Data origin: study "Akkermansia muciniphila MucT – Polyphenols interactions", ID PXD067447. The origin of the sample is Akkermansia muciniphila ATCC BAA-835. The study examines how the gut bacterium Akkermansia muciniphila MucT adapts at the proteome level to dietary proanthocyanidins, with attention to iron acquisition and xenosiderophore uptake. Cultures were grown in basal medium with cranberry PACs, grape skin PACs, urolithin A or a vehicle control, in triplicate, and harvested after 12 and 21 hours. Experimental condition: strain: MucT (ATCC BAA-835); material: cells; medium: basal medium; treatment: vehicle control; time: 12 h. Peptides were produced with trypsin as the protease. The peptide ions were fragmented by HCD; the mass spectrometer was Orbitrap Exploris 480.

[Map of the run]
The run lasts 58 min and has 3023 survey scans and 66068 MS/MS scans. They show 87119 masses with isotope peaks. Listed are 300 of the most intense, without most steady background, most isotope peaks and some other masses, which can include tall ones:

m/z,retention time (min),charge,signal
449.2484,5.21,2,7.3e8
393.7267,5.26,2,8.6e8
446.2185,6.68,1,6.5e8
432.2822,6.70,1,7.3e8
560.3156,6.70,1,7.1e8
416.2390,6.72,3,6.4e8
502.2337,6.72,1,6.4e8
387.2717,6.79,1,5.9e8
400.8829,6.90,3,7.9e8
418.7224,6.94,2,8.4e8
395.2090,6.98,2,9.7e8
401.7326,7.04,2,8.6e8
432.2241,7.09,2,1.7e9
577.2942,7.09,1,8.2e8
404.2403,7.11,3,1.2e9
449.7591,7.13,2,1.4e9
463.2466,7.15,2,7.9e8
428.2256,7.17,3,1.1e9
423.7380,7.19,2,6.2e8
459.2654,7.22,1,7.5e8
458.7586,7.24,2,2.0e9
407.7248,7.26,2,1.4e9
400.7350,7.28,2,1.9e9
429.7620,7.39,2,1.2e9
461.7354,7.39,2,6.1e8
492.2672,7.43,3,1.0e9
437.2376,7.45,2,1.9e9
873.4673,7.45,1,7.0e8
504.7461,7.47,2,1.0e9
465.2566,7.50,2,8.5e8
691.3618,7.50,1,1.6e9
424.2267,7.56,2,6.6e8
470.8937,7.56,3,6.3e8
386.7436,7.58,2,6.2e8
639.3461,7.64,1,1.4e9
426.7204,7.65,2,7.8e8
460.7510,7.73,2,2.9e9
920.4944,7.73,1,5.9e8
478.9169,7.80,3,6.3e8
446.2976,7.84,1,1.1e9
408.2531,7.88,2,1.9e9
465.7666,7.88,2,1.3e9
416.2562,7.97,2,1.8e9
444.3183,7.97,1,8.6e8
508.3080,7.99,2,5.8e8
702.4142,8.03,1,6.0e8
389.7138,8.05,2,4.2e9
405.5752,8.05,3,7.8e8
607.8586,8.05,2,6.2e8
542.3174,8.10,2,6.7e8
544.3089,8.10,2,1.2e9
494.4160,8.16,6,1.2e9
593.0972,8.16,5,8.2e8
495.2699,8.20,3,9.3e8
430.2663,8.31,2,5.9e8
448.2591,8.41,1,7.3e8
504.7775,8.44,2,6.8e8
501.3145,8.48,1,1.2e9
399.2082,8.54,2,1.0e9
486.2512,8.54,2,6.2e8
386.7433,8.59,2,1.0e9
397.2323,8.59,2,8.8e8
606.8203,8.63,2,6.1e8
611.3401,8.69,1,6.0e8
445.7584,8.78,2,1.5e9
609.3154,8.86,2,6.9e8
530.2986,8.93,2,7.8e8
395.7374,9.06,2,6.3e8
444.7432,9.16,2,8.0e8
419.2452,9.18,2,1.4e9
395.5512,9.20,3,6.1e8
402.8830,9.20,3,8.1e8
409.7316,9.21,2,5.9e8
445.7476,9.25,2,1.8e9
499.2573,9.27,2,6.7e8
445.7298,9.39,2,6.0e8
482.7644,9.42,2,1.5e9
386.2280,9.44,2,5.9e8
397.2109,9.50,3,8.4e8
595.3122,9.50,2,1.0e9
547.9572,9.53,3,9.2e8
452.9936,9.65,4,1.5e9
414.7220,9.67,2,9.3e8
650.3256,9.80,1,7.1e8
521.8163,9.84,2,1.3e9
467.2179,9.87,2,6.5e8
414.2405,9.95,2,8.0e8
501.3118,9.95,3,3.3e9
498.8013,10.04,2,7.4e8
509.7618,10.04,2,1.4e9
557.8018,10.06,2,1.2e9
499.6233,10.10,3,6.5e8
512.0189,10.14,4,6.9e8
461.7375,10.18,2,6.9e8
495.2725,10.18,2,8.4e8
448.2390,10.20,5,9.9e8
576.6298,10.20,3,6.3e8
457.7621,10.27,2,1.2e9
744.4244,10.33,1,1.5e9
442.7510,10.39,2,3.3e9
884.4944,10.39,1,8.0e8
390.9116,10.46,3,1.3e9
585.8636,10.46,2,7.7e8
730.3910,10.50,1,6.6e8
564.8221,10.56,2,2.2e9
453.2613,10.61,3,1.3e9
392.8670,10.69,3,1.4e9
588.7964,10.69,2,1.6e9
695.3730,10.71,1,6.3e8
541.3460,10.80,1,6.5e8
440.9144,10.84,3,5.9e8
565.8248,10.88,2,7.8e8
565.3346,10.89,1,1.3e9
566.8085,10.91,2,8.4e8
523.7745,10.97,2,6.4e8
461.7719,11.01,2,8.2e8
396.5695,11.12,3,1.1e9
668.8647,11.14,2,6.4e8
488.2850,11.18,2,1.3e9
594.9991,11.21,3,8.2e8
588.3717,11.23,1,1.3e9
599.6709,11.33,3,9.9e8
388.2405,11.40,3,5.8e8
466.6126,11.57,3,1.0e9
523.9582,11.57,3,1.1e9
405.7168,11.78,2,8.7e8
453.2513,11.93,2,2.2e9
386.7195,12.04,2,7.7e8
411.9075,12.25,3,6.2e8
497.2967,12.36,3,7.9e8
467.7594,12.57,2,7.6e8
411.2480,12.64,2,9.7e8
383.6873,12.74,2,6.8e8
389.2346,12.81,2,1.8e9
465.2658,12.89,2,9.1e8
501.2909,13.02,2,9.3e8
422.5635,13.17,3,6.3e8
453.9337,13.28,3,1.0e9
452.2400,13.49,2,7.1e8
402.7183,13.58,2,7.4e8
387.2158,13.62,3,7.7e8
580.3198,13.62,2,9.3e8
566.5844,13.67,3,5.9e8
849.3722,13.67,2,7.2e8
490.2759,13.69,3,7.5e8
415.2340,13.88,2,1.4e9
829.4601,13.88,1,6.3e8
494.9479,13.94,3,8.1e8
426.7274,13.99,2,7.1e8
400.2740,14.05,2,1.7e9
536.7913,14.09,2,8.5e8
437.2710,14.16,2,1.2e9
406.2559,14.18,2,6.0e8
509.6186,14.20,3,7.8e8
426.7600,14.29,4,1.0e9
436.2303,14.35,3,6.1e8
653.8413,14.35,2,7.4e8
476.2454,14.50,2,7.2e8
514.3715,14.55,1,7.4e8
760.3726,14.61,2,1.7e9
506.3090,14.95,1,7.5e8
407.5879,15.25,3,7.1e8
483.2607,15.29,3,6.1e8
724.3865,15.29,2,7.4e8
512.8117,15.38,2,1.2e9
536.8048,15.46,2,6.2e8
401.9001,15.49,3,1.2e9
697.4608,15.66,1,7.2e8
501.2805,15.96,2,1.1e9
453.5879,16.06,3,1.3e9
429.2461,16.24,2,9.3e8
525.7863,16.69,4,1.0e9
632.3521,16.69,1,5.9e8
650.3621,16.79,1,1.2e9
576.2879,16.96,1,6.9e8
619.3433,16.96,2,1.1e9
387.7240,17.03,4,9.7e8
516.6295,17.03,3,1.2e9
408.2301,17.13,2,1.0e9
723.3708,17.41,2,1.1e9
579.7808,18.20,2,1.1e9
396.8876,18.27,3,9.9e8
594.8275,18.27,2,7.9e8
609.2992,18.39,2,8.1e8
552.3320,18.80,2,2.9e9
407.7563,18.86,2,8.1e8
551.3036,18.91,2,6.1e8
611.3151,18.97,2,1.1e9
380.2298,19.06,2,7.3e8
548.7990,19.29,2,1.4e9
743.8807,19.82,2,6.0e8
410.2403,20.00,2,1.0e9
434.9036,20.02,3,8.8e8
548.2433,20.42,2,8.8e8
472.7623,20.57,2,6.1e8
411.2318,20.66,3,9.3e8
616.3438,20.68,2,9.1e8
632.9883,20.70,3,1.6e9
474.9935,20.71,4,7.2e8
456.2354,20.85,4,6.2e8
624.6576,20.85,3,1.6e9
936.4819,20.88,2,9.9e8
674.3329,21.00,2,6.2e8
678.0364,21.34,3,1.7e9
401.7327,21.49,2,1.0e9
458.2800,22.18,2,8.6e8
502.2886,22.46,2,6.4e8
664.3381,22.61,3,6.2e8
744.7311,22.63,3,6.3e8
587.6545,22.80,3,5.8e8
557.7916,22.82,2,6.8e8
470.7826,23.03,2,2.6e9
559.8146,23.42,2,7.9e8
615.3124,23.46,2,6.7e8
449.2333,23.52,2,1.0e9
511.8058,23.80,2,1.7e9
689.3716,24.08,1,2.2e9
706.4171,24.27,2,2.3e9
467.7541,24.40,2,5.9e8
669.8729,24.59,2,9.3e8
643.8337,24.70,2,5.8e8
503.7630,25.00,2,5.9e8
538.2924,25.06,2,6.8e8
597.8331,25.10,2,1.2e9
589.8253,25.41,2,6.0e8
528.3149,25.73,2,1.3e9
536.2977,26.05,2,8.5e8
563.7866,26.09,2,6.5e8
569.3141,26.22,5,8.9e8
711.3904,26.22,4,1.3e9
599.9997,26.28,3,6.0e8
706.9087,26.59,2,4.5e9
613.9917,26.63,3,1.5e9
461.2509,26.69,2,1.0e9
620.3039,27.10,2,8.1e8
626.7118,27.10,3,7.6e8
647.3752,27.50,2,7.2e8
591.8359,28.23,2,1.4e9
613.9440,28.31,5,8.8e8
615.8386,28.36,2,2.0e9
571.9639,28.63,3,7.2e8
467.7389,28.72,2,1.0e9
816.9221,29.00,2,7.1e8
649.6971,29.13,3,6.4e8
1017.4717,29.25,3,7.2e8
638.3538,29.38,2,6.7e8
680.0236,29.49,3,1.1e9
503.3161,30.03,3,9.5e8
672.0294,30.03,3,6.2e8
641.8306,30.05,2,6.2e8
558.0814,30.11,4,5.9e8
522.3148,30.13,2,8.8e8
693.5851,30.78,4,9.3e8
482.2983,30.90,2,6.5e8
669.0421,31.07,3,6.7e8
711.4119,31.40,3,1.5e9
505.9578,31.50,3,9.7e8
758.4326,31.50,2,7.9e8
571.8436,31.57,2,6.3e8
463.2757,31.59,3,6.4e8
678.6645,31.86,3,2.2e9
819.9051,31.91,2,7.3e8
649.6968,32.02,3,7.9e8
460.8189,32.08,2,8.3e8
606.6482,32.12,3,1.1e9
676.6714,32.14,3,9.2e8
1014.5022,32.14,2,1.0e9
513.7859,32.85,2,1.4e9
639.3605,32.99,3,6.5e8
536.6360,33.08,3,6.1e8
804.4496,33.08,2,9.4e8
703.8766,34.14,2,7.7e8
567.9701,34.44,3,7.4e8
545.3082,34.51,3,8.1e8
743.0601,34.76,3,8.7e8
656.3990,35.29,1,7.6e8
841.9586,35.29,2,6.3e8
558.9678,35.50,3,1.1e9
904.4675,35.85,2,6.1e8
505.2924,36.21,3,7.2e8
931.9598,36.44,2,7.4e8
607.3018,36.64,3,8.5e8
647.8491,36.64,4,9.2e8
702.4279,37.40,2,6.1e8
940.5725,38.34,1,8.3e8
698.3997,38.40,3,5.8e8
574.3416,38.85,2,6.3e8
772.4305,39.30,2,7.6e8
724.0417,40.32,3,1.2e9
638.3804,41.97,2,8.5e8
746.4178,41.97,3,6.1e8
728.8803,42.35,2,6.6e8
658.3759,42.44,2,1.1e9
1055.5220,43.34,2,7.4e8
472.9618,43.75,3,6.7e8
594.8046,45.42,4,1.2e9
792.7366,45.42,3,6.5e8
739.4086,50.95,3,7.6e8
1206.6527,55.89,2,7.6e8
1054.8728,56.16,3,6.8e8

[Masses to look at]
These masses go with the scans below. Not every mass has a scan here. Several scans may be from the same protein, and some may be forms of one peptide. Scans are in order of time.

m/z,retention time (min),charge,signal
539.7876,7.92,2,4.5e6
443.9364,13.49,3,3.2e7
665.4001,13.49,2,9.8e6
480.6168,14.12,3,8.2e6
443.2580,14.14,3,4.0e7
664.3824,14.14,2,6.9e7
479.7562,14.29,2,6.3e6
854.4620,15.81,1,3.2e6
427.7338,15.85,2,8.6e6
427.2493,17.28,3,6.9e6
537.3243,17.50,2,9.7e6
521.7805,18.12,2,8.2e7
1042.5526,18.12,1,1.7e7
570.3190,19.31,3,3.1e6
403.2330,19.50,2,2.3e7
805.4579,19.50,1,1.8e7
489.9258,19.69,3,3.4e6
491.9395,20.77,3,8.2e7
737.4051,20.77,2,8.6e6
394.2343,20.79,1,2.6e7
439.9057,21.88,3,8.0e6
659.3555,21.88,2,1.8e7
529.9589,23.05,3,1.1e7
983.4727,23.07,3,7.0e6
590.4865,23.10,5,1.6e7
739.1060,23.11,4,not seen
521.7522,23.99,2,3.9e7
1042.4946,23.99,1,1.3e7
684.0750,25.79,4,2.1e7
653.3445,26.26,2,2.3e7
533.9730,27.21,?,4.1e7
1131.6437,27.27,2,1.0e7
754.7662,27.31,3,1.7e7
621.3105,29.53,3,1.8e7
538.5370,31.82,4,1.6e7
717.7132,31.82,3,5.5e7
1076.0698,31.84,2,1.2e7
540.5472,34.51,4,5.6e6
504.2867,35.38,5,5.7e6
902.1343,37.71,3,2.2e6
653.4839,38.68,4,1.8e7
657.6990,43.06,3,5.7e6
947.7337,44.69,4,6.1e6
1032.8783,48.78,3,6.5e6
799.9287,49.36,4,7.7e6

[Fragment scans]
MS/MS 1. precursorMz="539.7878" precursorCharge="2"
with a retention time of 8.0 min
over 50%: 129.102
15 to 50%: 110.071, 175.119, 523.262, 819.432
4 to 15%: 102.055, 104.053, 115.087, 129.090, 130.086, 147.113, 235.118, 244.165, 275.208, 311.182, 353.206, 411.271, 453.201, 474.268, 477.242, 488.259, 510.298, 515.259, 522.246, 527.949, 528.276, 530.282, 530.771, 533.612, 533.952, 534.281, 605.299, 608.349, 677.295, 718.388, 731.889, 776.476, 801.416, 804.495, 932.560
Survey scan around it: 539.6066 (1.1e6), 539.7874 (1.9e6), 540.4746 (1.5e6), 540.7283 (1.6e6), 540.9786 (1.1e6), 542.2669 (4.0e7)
Peptide call: MKTLQSNTR
How sure: very high
Assignments: 175.119 (y1+) | 477.242 (y4+) | 605.299 (y5+) | 718.388 (y6+) | 819.432 (y7+) | 801.416 (y7-H2O+) | 104.053 (immonium M)

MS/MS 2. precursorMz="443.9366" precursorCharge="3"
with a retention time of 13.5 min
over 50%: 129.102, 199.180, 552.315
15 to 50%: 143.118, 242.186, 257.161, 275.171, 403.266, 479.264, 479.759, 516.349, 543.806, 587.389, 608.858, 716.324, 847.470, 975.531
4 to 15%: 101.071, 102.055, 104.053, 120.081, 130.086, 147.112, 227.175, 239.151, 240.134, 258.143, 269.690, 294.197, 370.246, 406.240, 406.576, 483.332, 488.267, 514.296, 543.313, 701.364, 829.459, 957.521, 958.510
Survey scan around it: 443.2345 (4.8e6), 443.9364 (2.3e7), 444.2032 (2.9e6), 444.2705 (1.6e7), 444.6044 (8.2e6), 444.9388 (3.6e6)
Peptide call: LLKQMEAIKQK
How sure: very high
Assignments: 147.112 (y1+) | 275.171 (y2+) | 403.266 (y3+) | 516.349 (y4+) | 587.389 (y5+) | 294.197 (y5++) | 847.470 (y7+) | 975.531 (y8+) | 488.267 (y8++) | 552.315 (y9++) | 608.858 (y10++) | 406.240 (y10+++) | 227.175 (b2+) | 483.332 (b4+) | 129.102 (y1-H2O+) | 130.086 (y1-NH3+) | 257.161 (y2-H2O+) | 258.143 (y2-NH3+) | 829.459 (y7-H2O+) | 957.521 (y8-H2O+) | 958.510 (y8-NH3+) | 479.264 (y8-H2O++) | 479.759 (y8-NH3++) | 543.313 (y9-H2O++) | 543.806 (y9-NH3++) | 199.180 (a2+) | 242.186 (int. LK) | 370.246 (int. LKQ) | 101.071 (immonium Q) | 102.055 (immonium E) | 104.053 (immonium M) | 406.576 (y10+++ M+1)

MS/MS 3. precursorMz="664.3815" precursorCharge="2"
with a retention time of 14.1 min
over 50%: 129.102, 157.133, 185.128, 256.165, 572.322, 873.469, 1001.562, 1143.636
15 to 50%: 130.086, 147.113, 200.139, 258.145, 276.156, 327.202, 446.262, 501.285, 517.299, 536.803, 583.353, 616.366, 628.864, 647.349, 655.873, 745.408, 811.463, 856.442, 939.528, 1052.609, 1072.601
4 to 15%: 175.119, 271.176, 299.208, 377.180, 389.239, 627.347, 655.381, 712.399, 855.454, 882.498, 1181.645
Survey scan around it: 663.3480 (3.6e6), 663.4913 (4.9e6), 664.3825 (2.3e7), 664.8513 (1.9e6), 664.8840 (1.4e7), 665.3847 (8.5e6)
Peptide call: ALAAKQEVAGIEK
How sure: very high
Assignments: 147.113 (y1+) | 276.156 (y2+) | 389.239 (y3+) | 446.262 (y4+) | 517.299 (y5+) | 616.366 (y6+) | 745.408 (y7+) | 873.469 (y8+) | 1001.562 (y9+) | 501.285 (y9++) | 1072.601 (y10+) | 536.803 (y10++) | 1143.636 (y11+) | 572.322 (y11++) | 628.864 (y12++) | 185.128 (b2+) | 256.165 (b3+) | 327.202 (b4+) | 583.353 (b6+) | 712.399 (b7+) | 811.463 (b8+) | 882.498 (b9+) | 939.528 (b10+) | 1052.609 (b11+) | 1181.645 (b12+) | 129.102 (y1-H2O+) | 130.086 (y1-NH3+) | 258.145 (y2-H2O+) | 855.454 (y8-H2O+) | 856.442 (y8-NH3+) | 157.133 (a2+) | 299.208 (a4+) | 655.381 (precursor-H2O++) | 655.873 (precursor-NH3++) | 200.139 (int. AK) | 271.176 (int. AAK)

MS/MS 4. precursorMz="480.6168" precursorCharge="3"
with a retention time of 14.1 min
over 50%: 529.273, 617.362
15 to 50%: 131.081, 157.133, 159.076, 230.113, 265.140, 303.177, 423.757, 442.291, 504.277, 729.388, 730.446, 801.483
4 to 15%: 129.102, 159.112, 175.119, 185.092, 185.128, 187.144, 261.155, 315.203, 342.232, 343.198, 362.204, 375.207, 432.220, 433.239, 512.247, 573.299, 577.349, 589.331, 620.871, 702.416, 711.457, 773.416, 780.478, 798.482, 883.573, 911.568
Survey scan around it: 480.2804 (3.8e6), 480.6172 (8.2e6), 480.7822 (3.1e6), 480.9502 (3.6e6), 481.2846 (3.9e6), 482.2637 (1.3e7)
Peptide call: LRKELASLPEQR
How sure: very high
Assignments: 175.119 (y1+) | 303.177 (y2+) | 432.220 (y3+) | 529.273 (y4+) | 265.140 (y4++) | 729.388 (y6+) | 711.457 (b6+) | 798.482 (b7+) | 911.568 (b8+) | 512.247 (y4-NH3+) | 780.478 (b7-H2O+) | 883.573 (a8+)

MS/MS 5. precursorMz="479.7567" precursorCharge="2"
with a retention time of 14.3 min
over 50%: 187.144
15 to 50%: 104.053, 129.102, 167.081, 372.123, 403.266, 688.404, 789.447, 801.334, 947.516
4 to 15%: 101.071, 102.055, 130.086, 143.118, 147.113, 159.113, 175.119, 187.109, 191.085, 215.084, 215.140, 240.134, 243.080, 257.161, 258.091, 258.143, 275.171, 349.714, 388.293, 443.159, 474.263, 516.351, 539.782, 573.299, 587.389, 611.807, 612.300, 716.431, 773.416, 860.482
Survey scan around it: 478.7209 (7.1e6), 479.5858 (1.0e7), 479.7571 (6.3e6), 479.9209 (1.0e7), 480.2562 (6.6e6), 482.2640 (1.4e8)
Compared with scan 2, the neutral mass is about 371.29 Da lighter. Recurring here: that scan's y1+, y2+, y3+, y4+ and y5+.
Peptide call: [Gln->pyro-Glu]-QMEAIKQK
How sure: very high
Assignments: 147.113 (y1+) | 275.171 (y2+) | 403.266 (y3+) | 516.351 (y4+) | 587.389 (y5+) | 716.431 (y6+) | 243.080 (b2+) | 372.123 (b3+) | 443.159 (b4+) | 129.102 (y1-H2O+) | 130.086 (y1-NH3+) | 257.161 (y2-H2O+) | 258.143 (y2-NH3+) | 349.714 (y6-H2O++) | 215.084 (a2+) | 101.071 (immonium Q) | 102.055 (immonium E) | 104.053 (immonium M)
Probable co-eluting peptide: TLGSMSATGQDKIK/3 at m/z 479.59, with 215.140 (b2+) | 388.293 (y3+) | 688.404 (y6+) | 789.447 (y7+) | 860.482 (y8+) | 947.516 (y9+)

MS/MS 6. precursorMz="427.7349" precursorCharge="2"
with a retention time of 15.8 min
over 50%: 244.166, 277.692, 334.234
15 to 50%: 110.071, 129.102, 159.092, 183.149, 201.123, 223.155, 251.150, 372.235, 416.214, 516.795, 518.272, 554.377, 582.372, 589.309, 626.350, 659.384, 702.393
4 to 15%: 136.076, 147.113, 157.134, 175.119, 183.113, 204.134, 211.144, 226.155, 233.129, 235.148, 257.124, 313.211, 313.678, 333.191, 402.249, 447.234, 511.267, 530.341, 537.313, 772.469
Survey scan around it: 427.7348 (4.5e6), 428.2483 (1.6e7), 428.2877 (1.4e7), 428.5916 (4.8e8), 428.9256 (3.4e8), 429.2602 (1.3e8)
Peptide call: EVPLPDGK
How sure: high
Assignments: 147.113 (y1+) | 204.134 (y2+) | 416.214 (y4+) | 626.350 (y6+) | 313.678 (y6++) | 129.102 (y1-H2O+) | 201.123 (a2+)
Probable co-eluting peptide: SRKPIIAANWK/3 at m/z 428.59, with 333.191 (y2+) | 372.235 (b3+) | 447.234 (y3+) | 518.272 (y4+) | 582.372 (b5+) | 589.309 (y5+) | 702.393 (y6+)

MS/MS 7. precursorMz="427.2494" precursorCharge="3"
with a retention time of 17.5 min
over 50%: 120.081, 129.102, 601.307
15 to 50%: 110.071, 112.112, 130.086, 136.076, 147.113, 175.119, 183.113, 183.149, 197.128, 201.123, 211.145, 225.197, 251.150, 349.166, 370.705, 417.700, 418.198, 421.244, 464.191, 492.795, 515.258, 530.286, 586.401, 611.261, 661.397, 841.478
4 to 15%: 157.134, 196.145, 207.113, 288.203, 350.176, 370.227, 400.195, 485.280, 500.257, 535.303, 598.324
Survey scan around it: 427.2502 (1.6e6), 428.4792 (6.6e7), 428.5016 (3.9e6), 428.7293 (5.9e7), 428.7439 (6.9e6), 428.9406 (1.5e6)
Peptide call: EVPLPDGKTVPK
How sure: low
Assignments: 147.113 (y1+) | 841.478 (y8+) | 421.244 (y8++) | 129.102 (y1-H2O+) | 130.086 (y1-NH3+) | 201.123 (a2+)

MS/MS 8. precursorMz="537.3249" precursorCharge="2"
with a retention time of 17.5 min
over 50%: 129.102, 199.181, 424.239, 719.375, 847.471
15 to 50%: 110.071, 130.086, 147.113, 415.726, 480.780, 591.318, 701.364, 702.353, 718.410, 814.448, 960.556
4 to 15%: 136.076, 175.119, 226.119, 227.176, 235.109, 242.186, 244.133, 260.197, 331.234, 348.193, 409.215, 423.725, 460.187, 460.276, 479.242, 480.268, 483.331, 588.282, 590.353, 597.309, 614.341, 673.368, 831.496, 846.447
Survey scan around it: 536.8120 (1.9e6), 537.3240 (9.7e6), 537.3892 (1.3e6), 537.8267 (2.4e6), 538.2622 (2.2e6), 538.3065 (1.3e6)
Relative to scan 2, the neutral mass is about 256.15 Da lighter. Shared peaks include that scan's b2+, b4+ and y1+. Shifted by that mass, divided by the ion's charge: scan 2's y4+ to 260.197 (y2+ here), y5+ to 331.234 (y3+ here), y7+ to 591.318 (y5+ here), y8+ to 719.375 (y6+ here), y9++ to 424.239 (y7++ here).
Peptide call: LLKQMEAIK
How sure: very high
Assignments: 147.113 (y1+) | 260.197 (y2+) | 331.234 (y3+) | 460.276 (y4+) | 591.318 (y5+) | 719.375 (y6+) | 847.471 (y7+) | 424.239 (y7++) | 960.556 (y8+) | 480.780 (y8++) | 227.176 (b2+) | 483.331 (b4+) | 814.448 (b7+) | 129.102 (y1-H2O+) | 130.086 (y1-NH3+) | 242.186 (y2-H2O+) | 701.364 (y6-H2O+) | 702.353 (y6-NH3+) | 415.726 (y7-NH3++) | 199.181 (a2+) | 460.187 (int. QMEA)

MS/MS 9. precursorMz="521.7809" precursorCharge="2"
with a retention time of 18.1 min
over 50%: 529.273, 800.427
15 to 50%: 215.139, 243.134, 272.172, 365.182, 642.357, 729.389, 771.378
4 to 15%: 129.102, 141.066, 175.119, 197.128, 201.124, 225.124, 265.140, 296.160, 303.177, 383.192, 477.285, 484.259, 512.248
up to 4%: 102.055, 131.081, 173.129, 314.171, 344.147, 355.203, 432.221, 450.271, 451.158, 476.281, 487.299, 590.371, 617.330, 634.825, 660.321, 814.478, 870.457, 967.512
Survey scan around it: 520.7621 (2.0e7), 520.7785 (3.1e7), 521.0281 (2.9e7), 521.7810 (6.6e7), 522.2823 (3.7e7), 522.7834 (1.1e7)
Against scan 4, this peptide measures about 397.28 Da lighter. Shared peaks include scan 4's y1+, y2+, y3+, y4+, y4++ and y6+. Shifted by that mass: that scan's b6+ to 314.171 (b3+ here).
Peptide call: ELASLPEQR
How sure: very high
Assignments: 175.119 (y1+) | 303.177 (y2+) | 432.221 (y3+) | 529.273 (y4+) | 265.140 (y4++) | 642.357 (y5+) | 729.389 (y6+) | 800.427 (y7+) | 243.134 (b2+) | 314.171 (b3+) | 512.248 (y4-NH3+) | 225.124 (b2-H2O+) | 296.160 (b3-H2O+) | 383.192 (b4-H2O+) | 102.055 (a1+) | 215.139 (a2+) | 173.129 (int. SL-CO) | 201.124 (int. SL)

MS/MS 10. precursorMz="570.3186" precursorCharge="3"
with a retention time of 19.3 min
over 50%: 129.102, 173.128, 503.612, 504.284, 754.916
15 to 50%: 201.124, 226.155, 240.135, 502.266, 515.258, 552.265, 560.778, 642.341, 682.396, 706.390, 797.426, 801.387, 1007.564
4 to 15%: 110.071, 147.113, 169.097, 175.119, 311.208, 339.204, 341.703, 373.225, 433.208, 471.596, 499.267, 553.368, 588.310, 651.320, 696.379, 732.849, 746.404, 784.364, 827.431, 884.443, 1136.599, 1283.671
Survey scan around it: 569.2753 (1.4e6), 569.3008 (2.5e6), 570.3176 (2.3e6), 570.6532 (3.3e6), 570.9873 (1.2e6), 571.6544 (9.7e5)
Peptide call: TVPKFEPLDEHRIK
How sure: very high
Assignments: 147.113 (y1+) | 682.396 (y5+) | 341.703 (y5++) | 797.426 (y6+) | 1007.564 (y8+) | 504.284 (y8++) | 1136.599 (y9+) | 1283.671 (y10+) | 642.341 (y10++) | 706.390 (y11++) | 754.916 (y12++) | 503.612 (y12+++) | 201.124 (b2+) | 129.102 (y1-H2O+) | 746.404 (y12-NH3++) | 173.128 (a2+) | 226.155 (int. PK) | 373.225 (int. PKF) | 502.266 (int. PKFE) | 110.071 (immonium H)

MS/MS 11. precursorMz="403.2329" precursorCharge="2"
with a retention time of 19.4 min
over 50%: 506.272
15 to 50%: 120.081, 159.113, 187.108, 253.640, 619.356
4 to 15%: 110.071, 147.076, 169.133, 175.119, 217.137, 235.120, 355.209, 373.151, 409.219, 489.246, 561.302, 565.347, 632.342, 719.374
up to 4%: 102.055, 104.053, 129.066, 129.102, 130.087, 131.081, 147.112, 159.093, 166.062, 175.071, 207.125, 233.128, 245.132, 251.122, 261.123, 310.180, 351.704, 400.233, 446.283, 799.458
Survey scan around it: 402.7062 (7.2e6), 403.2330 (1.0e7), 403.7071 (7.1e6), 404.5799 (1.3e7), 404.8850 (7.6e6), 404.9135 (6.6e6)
Peptide call: SVIPYAR
How sure: very high
Assignments: 175.119 (y1+) | 409.219 (y3+) | 506.272 (y4+) | 253.640 (y4++) | 619.356 (y5+) | 310.180 (y5++) | 187.108 (b2+) | 489.246 (y4-NH3+) | 159.113 (a2+) | 233.128 (int. PY-CO) | 261.123 (int. PY)

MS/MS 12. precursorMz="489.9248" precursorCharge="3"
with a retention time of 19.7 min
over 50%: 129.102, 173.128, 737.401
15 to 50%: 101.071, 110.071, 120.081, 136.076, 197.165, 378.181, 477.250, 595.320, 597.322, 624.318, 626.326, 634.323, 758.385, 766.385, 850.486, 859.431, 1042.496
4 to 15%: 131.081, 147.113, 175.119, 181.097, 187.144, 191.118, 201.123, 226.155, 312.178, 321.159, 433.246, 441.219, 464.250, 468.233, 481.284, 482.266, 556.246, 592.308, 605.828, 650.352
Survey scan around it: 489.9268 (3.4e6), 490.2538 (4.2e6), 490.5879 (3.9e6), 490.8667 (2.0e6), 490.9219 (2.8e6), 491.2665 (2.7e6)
Against scan 10, the neutral mass is about 241.18 Da lighter. The peaks in common include scan 10's b2+. Moved by the same mass, divided by the ion's charge: that scan's y5+ to 441.219 (y3+ here), y6+ to 556.246 (y4+ here), y8+ to 766.385 (y6+ here), y10+ to 1042.496 (y8+ here), y12++ to 634.323 (y10++ here).
Peptide call: TVPKFEPLDEHR
How sure: very high
Assignments: 175.119 (y1+) | 312.178 (y2+) | 441.219 (y3+) | 556.246 (y4+) | 766.385 (y6+) | 1042.496 (y8+) | 634.323 (y10++) | 201.123 (b2+) | 173.128 (a2+) | 110.071 (immonium H) | 120.081 (immonium F)

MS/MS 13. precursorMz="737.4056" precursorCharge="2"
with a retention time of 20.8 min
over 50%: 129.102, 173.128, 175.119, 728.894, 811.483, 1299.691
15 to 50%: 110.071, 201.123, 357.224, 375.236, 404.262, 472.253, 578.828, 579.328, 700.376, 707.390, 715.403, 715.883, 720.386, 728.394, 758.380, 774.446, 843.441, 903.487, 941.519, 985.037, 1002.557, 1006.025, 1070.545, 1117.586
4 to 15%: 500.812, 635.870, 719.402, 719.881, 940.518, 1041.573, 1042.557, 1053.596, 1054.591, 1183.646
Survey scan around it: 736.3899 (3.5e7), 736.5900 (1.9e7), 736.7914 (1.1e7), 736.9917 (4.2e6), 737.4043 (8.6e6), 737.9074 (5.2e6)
Peptide call: SIRDVEAAVETKR
How sure: very high
Assignments: 175.119 (y1+) | 404.262 (y3+) | 774.446 (y7+) | 903.487 (y8+) | 1002.557 (y9+) | 1117.586 (y10+) | 201.123 (b2+) | 357.224 (b3+) | 472.253 (b4+) | 1070.545 (b10+) | 1299.691 (b12+) | 173.128 (a2+) | 1042.557 (a10+) | 728.394 (precursor-H2O++) | 728.894 (precursor-NH3++)

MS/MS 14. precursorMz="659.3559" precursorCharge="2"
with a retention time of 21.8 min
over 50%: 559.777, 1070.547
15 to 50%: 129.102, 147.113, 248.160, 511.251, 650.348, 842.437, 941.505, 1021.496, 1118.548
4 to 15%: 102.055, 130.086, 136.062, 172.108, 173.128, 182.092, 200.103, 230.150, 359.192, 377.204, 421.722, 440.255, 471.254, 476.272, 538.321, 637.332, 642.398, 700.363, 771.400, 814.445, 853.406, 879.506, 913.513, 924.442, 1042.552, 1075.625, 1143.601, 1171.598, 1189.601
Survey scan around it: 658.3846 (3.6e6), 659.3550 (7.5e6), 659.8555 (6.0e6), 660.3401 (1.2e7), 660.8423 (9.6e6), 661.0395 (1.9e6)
Peptide call: SIRDVEAAVETK
How sure: very high
Assignments: 147.113 (y1+) | 248.160 (y2+) | 377.204 (y3+) | 476.272 (y4+) | 700.363 (b6+) | 771.400 (b7+) | 842.437 (b8+) | 421.722 (b8++) | 941.505 (b9+) | 471.254 (b9++) | 1070.547 (b10+) | 1171.598 (b11+) | 129.102 (y1-H2O+) | 130.086 (y1-NH3+) | 230.150 (y2-H2O+) | 359.192 (y3-H2O+) | 173.128 (a2+) | 814.445 (a8+) | 913.513 (a9+) | 1042.552 (a10+) | 1143.601 (a11+) | 650.348 (precursor-H2O++) | 102.055 (immonium E)

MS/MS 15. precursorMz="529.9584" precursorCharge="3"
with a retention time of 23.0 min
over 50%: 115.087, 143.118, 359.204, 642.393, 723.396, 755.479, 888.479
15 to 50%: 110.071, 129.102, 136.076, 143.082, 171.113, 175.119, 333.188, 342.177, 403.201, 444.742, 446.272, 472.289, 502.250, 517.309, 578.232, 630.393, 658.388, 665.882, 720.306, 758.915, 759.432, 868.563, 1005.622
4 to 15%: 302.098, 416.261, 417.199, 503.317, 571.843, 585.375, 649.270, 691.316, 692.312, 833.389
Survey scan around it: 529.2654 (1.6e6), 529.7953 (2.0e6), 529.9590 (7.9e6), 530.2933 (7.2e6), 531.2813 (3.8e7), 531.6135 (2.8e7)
Peptide call: AADTSHHIIGLIPSR
How sure: very high
Assignments: 175.119 (y1+) | 359.204 (y3+) | 472.289 (y4+) | 585.375 (y5+) | 642.393 (y6+) | 755.479 (y7+) | 868.563 (y8+) | 1005.622 (y9+) | 503.317 (y9++) | 571.843 (y10++) | 665.882 (y12++) | 723.396 (y13++) | 758.915 (y14++) | 143.082 (b2+) | 720.306 (b7+) | 833.389 (b8+) | 417.199 (b8++) | 502.250 (b10++) | 342.177 (y3-NH3+) | 115.087 (a2+) | 692.312 (a7+) | 143.118 (int. IG-CO) | 171.113 (int. IG) | 110.071 (immonium H)

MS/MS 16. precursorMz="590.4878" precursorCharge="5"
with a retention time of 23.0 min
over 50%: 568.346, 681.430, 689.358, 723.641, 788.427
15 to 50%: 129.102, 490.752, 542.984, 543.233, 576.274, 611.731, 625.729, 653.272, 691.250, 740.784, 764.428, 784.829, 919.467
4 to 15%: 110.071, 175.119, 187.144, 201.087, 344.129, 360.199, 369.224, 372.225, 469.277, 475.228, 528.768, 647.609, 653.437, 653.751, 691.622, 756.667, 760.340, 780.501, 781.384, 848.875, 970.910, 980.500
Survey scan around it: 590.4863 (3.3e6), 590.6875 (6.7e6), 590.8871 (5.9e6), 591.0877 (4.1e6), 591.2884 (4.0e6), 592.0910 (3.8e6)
Peptide call: none found

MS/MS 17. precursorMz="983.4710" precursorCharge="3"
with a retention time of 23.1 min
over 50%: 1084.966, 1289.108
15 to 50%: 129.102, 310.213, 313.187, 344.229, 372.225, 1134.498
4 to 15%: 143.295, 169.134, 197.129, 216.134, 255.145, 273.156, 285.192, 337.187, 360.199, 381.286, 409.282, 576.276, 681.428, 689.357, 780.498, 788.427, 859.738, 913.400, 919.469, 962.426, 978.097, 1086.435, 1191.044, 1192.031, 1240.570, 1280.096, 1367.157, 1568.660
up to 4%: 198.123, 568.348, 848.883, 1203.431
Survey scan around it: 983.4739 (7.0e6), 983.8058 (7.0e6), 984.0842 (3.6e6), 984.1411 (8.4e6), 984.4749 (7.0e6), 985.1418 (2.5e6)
Peptide call: SKGVPVIVPM[Oxidation]DE[Dehydrated]KGHCGGCHMVITDNAR
How sure: very low
Alternatives: SKGVPVIVPM[Oxidation]D[Dehydrated]EKGHCGGCHMVITDNAR [very low]
The site of the modification is ambiguous.
Assignments (first sequence): 360.199 (y3+) | 576.276 (y5+) | 689.357 (y6+) | 788.427 (y7+) | 919.469 (y8+) | 1084.966 (y20++) | 1134.498 (y21++) | 1191.044 (y22++) | 1240.570 (y23++) | 1289.108 (y24++) | 1367.157 (y26++) | 216.134 (b2+) | 273.156 (b3+) | 372.225 (b4+) | 568.348 (b6+) | 681.428 (b7+) | 780.498 (b8+) | 1280.096 (y24-H2O++) | 198.123 (b2-H2O+) | 255.145 (b3-H2O+) | 344.229 (a4+) | 169.134 (int. VP-CO) | 197.129 (int. VP) | 285.192 (int. KGV) | 310.213 (int. PVI) | 409.282 (int. VPVI)

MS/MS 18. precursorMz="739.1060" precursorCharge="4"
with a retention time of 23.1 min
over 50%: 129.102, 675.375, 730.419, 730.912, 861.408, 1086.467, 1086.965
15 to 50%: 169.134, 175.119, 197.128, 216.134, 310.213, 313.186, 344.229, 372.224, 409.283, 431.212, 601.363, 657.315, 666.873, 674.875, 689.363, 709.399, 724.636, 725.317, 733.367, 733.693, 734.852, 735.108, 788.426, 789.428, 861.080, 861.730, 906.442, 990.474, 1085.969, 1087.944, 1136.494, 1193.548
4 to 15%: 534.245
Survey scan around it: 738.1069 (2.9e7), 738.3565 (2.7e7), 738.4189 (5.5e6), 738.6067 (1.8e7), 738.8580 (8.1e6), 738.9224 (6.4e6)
Peptide call: SKGVPVIVPMDEKGHCGGCHMVITDNAR as its M+3 isotope
How sure: low
Assignments: 175.119 (y1+) | 689.363 (y6+) | 788.426 (y7+) | 1085.969 (y20++) | 216.134 (b2+) | 372.224 (b4+) | 344.229 (a4+) | 789.428 (y7+ M+1) | 1086.467 (y20++ M+1) | 1086.965 (y20++ M+2)

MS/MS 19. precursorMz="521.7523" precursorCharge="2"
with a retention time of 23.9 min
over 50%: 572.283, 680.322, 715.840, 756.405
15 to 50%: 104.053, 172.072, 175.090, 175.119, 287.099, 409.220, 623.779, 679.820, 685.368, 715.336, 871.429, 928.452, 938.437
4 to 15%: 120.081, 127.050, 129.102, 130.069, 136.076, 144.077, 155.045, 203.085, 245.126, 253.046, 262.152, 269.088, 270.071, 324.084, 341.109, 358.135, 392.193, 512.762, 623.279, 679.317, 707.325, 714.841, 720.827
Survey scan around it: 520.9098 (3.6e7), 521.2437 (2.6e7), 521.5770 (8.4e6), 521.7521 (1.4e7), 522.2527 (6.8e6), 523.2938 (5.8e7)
Peptide call: NGDALYFSR
How sure: very high
Assignments: 175.119 (y1+) | 262.152 (y2+) | 409.220 (y3+) | 572.283 (y4+) | 685.368 (y5+) | 756.405 (y6+) | 871.429 (y7+) | 928.452 (y8+) | 172.072 (b2+) | 287.099 (b3+) | 358.135 (b4+) | 245.126 (y2-NH3+) | 392.193 (y3-NH3+) | 155.045 (b2-NH3+) | 269.088 (b3-H2O+) | 270.071 (b3-NH3+) | 341.109 (b4-NH3+) | 144.077 (a2+) | 120.081 (immonium F) | 136.076 (immonium Y)

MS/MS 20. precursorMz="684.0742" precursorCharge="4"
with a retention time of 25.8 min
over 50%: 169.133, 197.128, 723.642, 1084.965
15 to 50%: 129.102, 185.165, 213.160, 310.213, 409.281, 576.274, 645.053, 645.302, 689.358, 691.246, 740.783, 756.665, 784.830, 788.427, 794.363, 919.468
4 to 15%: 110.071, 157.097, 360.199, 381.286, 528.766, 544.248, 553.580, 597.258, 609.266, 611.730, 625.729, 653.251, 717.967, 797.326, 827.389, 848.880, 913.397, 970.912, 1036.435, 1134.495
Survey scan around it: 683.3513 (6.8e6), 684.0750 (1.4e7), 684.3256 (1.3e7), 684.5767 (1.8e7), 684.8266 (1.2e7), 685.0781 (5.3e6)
Peptide call: no confident match

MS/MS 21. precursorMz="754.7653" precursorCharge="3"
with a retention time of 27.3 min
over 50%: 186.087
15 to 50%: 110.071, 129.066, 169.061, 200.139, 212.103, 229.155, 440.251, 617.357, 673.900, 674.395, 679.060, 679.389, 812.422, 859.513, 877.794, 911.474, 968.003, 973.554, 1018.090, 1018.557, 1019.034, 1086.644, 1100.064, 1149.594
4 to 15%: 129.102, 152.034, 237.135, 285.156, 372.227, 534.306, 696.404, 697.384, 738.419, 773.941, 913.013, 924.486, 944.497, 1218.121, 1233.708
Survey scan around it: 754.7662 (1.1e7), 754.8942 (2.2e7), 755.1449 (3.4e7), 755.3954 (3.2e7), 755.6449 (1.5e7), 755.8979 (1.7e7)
Peptide call: NLPLGTNVTVTISQKPVQPKQ
How sure: low
Assignments: 372.227 (y3+) | 696.404 (y6+) | 913.013 (y17++) | 1018.090 (y19++) | 679.060 (y19+++) | 129.066 (y1-H2O+) | 679.389 (y6-NH3+) | 200.139 (a2+)

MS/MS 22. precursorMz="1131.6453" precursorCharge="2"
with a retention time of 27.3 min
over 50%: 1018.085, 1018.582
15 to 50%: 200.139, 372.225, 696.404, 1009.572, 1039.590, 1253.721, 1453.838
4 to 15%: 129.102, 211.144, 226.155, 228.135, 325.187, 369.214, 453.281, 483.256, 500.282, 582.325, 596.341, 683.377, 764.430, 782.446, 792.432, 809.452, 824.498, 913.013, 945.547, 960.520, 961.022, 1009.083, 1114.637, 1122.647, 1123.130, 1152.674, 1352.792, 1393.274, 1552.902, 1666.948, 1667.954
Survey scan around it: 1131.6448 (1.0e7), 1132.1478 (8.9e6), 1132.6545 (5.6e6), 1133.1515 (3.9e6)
Peptide call: NLPLGTNVTVTISQKPVQPKQ
How sure: very high
Assignments: 372.225 (y3+) | 500.282 (y4+) | 696.404 (y6+) | 824.498 (y7+) | 1039.590 (y9+) | 1152.674 (y10+) | 1253.721 (y11+) | 1352.792 (y12+) | 1453.838 (y13+) | 1552.902 (y14+) | 1666.948 (y15+) | 913.013 (y17++) | 1018.085 (y19++) | 228.135 (b2+) | 325.187 (b3+) | 596.341 (b6+) | 809.452 (b8+) | 1009.572 (b10+) | 483.256 (y4-NH3+) | 582.325 (y5-NH3+) | 1009.083 (y19-H2O++) | 792.432 (b8-NH3+) | 200.139 (a2+) | 1122.647 (precursor-H2O++) | 1123.130 (precursor-NH3++) | 211.144 (int. LP) | 226.155 (int. KP) | 369.214 (int. PLGT) | 453.281 (int. QKPV) | 1018.582 (y19++ M+1) | 1667.954 (y15+ M+1)

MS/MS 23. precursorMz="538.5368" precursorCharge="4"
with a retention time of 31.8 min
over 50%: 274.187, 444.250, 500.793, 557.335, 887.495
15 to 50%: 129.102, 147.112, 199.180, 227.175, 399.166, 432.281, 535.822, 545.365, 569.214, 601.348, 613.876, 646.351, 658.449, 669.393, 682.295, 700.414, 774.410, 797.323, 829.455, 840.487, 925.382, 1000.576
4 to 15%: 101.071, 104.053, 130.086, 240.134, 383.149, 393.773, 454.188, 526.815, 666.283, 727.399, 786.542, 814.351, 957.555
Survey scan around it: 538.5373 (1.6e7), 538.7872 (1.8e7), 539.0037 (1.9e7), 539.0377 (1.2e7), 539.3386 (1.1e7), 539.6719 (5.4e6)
Peptide call: MNHADLDQLLILQEKDVR
How sure: very high
Assignments: 274.187 (y2+) | 646.351 (y5+) | 774.410 (y6+) | 887.495 (y7+) | 444.250 (y7++) | 1000.576 (y8+) | 500.793 (y8++) | 557.335 (y9++) | 613.876 (y10++) | 383.149 (b3+) | 454.188 (b4+) | 569.214 (b5+) | 682.295 (b6+) | 797.323 (b7+) | 399.166 (b7++) | 925.382 (b8+) | 669.393 (y11-NH3++) | 199.180 (int. LL-CO) | 227.175 (int. LL) | 101.071 (immonium Q) | 104.053 (immonium M)

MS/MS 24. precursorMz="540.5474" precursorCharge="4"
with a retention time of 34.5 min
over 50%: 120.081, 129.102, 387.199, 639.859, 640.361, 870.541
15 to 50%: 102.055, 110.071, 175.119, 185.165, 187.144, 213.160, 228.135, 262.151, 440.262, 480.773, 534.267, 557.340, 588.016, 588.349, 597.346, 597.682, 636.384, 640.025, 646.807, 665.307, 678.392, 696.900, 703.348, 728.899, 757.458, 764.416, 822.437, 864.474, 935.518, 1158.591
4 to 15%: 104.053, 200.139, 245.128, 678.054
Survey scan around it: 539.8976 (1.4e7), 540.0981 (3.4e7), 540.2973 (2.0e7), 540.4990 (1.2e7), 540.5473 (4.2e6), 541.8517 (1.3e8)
Peptide call: IGNFSLAGLKPGAWKELDSR
How sure: high
Assignments: 175.119 (y1+) | 262.151 (y2+) | 1158.591 (y10+) | 728.899 (y13++) | 764.416 (y14++) | 864.474 (y16++) | 102.055 (immonium E) | 120.081 (immonium F)
Probable co-eluting peptide: SRPVPVKEAAALYRLHELMFPDR/5 at m/z 539.90, with 387.199 (y3+) | 440.262 (b4+) | 534.267 (y4+) | 636.384 (b6+) | 665.307 (y5+)

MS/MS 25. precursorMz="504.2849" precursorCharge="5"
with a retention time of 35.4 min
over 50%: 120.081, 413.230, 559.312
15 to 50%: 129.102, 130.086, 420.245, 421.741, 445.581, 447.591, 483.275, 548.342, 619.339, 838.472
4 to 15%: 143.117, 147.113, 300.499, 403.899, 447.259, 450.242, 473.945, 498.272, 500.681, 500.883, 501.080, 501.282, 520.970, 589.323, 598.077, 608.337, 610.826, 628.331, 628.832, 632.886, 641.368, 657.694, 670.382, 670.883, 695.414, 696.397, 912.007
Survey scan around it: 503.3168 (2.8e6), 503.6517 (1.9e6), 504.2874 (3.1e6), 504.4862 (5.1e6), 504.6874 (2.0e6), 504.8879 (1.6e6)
Peptide call: not identified

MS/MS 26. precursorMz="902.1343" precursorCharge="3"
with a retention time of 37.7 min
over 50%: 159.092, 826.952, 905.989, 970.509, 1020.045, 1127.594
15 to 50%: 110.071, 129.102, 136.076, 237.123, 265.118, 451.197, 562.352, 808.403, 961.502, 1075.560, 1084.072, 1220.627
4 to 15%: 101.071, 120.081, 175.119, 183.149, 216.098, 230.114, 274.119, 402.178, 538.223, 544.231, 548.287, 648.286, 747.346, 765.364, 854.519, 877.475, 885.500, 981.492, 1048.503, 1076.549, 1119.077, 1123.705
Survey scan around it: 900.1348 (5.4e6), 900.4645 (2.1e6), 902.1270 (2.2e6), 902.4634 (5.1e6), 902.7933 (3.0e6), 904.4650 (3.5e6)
Peptide call: TYWSQVEGTPSETDLRPLELGGLR
How sure: high
Assignments: 175.119 (y1+) | 854.519 (y8+) | 1123.705 (y10+) | 562.352 (y10++) | 826.952 (y15++) | 877.475 (y16++) | 905.989 (y17++) | 970.509 (y18++) | 1020.045 (y19++) | 1084.072 (y20++) | 1127.594 (y21++) | 1220.627 (y22++) | 265.118 (b2+) | 451.197 (b3+) | 538.223 (b4+) | 765.364 (b6+) | 961.502 (y18-H2O++) | 1075.560 (y20-NH3++) | 1119.077 (y21-NH3++) | 648.286 (b5-H2O+) | 747.346 (b6-H2O+) | 237.123 (a2+) | 216.098 (int. SQ) | 274.119 (int. WS) | 402.178 (int. WSQ) | 101.071 (immonium Q) | 136.076 (immonium Y) | 159.092 (immonium W)

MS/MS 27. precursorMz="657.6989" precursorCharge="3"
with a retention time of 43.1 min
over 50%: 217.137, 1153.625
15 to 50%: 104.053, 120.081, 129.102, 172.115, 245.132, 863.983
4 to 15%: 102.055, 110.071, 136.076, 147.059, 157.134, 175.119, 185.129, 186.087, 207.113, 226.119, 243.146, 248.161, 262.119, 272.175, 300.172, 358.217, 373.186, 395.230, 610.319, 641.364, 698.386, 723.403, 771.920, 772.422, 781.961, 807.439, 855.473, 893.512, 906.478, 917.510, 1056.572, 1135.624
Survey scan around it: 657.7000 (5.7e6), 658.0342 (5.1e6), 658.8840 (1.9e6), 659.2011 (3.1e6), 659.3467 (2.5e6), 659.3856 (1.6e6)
Peptide call: MILAFNKPYGILSQFTK
How sure: very high
Assignments: 248.161 (y2+) | 395.230 (y3+) | 610.319 (y5+) | 723.403 (y6+) | 893.512 (y8+) | 1056.572 (y9+) | 1153.625 (y10+) | 641.364 (y11++) | 698.386 (y12++) | 771.920 (y13++) | 807.439 (y14++) | 863.983 (y15++) | 245.132 (b2+) | 358.217 (b3+) | 129.102 (y1-H2O+) | 1135.624 (y10-H2O+) | 855.473 (y15-NH3++) | 217.137 (a2+) | 157.134 (int. LA-CO) | 185.129 (int. LA) | 243.146 (int. NK) | 262.119 (int. FN) | 104.053 (immonium M) | 120.081 (immonium F) | 136.076 (immonium Y) | 772.422 (y13++ M+1)

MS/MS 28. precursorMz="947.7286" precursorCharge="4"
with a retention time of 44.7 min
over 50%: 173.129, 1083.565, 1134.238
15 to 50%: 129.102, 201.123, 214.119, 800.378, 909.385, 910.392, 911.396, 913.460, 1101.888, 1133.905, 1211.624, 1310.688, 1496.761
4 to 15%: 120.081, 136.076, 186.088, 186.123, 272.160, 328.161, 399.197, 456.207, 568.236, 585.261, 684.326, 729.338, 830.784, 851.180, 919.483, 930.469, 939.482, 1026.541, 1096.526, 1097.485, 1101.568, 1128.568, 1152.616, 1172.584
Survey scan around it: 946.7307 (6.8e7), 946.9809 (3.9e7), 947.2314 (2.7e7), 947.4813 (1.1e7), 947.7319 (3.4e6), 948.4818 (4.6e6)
Peptide call: not identified

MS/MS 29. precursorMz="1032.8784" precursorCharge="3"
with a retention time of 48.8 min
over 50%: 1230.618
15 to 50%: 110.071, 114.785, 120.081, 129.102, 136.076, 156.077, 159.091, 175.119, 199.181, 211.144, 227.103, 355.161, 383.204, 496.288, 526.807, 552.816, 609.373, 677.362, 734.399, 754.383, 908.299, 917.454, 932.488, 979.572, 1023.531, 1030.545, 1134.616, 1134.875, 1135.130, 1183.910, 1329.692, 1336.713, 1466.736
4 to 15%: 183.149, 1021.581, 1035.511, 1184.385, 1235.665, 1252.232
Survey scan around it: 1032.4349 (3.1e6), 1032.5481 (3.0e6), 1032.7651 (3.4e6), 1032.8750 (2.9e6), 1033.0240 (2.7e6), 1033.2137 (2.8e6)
Peptide call: VILTDHVSVGVDTPEQAEQVEQILLNIH
How sure: high
Assignments: 156.077 (y1+) | 383.204 (y3+) | 496.288 (y4+) | 609.373 (y5+) | 1235.665 (b12+) | 1336.713 (b13+) | 355.161 (int. PEQ) | 110.071 (immonium H)

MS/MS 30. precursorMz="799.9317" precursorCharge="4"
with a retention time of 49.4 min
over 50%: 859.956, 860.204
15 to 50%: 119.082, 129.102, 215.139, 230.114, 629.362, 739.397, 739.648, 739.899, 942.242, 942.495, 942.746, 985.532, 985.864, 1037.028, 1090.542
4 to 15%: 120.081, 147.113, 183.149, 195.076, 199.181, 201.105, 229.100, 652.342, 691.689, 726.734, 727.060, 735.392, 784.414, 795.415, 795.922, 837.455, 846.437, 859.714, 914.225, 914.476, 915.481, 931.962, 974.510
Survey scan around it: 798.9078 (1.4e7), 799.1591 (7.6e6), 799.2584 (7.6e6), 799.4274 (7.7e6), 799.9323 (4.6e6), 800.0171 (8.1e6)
Peptide call: TLAAQRVLEKYSYPYLSIDHLKMGLMR
How sure: low
Assignments: 735.392 (y6+) | 985.532 (y8+) | 837.455 (y14++) | 215.139 (b2+) | 795.415 (precursor-H2O++++)

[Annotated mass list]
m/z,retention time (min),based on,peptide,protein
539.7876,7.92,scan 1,MKTLQSNTR,Uncharacterized protein (B2UPD4)
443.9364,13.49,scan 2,LLKQMEAIKQK,Uncharacterized protein (B2UPD4)
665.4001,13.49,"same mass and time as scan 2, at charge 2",LLKQMEAIKQK,Uncharacterized protein (B2UPD4)
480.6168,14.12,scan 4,LRKELASLPEQR,Uncharacterized protein (B2UPD4)
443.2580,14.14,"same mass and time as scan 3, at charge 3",ALAAKQEVAGIEK,Uncharacterized protein (B2UPD4)
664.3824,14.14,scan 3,ALAAKQEVAGIEK,Uncharacterized protein (B2UPD4)
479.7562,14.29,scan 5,[Gln->pyro-Glu]-QMEAIKQK,Uncharacterized protein (B2UPD4)
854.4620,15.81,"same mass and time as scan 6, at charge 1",EVPLPDGK,Lipoprotein (B2UNZ2)
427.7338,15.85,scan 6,EVPLPDGK,Lipoprotein (B2UNZ2)
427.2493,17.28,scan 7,EVPLPDGKTVPK (uncertain),"Lipoprotein (B2UNZ2), if the peptide is right"
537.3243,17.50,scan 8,LLKQMEAIK,Uncharacterized protein (B2UPD4)
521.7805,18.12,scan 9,ELASLPEQR,Uncharacterized protein (B2UPD4)
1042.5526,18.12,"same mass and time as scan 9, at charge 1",ELASLPEQR,Uncharacterized protein (B2UPD4)
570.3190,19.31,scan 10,TVPKFEPLDEHRIK,Lipoprotein (B2UNZ2)
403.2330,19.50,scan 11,SVIPYAR,kdsB
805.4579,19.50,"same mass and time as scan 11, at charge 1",SVIPYAR,kdsB
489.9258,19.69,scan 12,TVPKFEPLDEHR,Lipoprotein (B2UNZ2)
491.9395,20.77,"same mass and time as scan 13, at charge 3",SIRDVEAAVETKR,Uncharacterized protein (B2UPD4)
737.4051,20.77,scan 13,SIRDVEAAVETKR,Uncharacterized protein (B2UPD4)
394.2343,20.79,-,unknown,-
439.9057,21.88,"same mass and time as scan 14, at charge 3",SIRDVEAAVETK,Uncharacterized protein (B2UPD4)
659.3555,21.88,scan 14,SIRDVEAAVETK,Uncharacterized protein (B2UPD4)
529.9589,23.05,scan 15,AADTSHHIIGLIPSR,kdsB
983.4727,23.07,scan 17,SKGVPVIVPM[Oxidation]DE[Dehydrated]KGHCGGCHMVITDNAR (only a guess),"Uncharacterized protein (B2UPD4), if the peptide is right"
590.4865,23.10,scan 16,unknown,-
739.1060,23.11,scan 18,SKGVPVIVPMDEKGHCGGCHMVITDNAR as its M+3 isotope (uncertain),"Uncharacterized protein (B2UPD4), if the peptide is right"
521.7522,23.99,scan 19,NGDALYFSR,kdsB
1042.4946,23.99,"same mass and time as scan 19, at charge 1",NGDALYFSR,kdsB
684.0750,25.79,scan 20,unknown,-
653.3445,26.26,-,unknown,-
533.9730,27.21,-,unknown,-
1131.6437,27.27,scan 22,NLPLGTNVTVTISQKPVQPKQ,Lipoprotein (B2UNZ2)
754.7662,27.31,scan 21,NLPLGTNVTVTISQKPVQPKQ (uncertain),"Lipoprotein (B2UNZ2), if the peptide is right"
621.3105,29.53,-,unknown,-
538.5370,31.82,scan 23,MNHADLDQLLILQEKDVR,Uncharacterized protein (B2UPD4)
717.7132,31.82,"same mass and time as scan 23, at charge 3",MNHADLDQLLILQEKDVR,Uncharacterized protein (B2UPD4)
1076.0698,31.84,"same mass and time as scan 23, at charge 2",MNHADLDQLLILQEKDVR,Uncharacterized protein (B2UPD4)
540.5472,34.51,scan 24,IGNFSLAGLKPGAWKELDSR,Pseudouridine synthase (B2ULL1)
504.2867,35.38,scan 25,unknown,-
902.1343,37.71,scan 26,TYWSQVEGTPSETDLRPLELGGLR,Pseudouridine synthase (B2ULL1)
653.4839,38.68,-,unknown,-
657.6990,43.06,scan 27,MILAFNKPYGILSQFTK,Pseudouridine synthase (B2ULL1)
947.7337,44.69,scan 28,unknown,-
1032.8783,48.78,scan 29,VILTDHVSVGVDTPEQAEQVEQILLNIH,kdsB
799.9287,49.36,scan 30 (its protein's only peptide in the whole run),TLAAQRVLEKYSYPYLSIDHLKMGLMR (only a guess),"Adenylate kinase (A0A2N8HDF0), if the peptide is right (rests on one peptide)"

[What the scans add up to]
- Scans 1, 2, 3, 4, 5, 8, 9, 13, 14 and 23: 10 peptides of Uncharacterized protein (Amuc_0574, B2UPD4). These scans cover residues 7-24, 28-39, 42-78 and 84-92 of its 239 residues. Scans 17 and 18 may belong here too.
- Scans 6, 10, 12 and 22: 4 peptides of Lipoprotein (Amuc_0524, B2UNZ2). These scans cover residues 40-61 and 241-261 of its 261 residues. Scans 7 and 21 may belong here too.
- Scans 11, 15, 19 and 29: 4 peptides of 3-deoxy-manno-octulosonate cytidylyltransferase (kdsB, B2ULW9). These scans cover residues 2-16, 155-170 and 222-249 of its 249 residues.
- Scans 24, 26 and 27: 3 peptides of Pseudouridine synthase (Amuc_1578, B2ULL1). These scans cover residues 1-17, 70-93 and 162-181 of its 188 residues.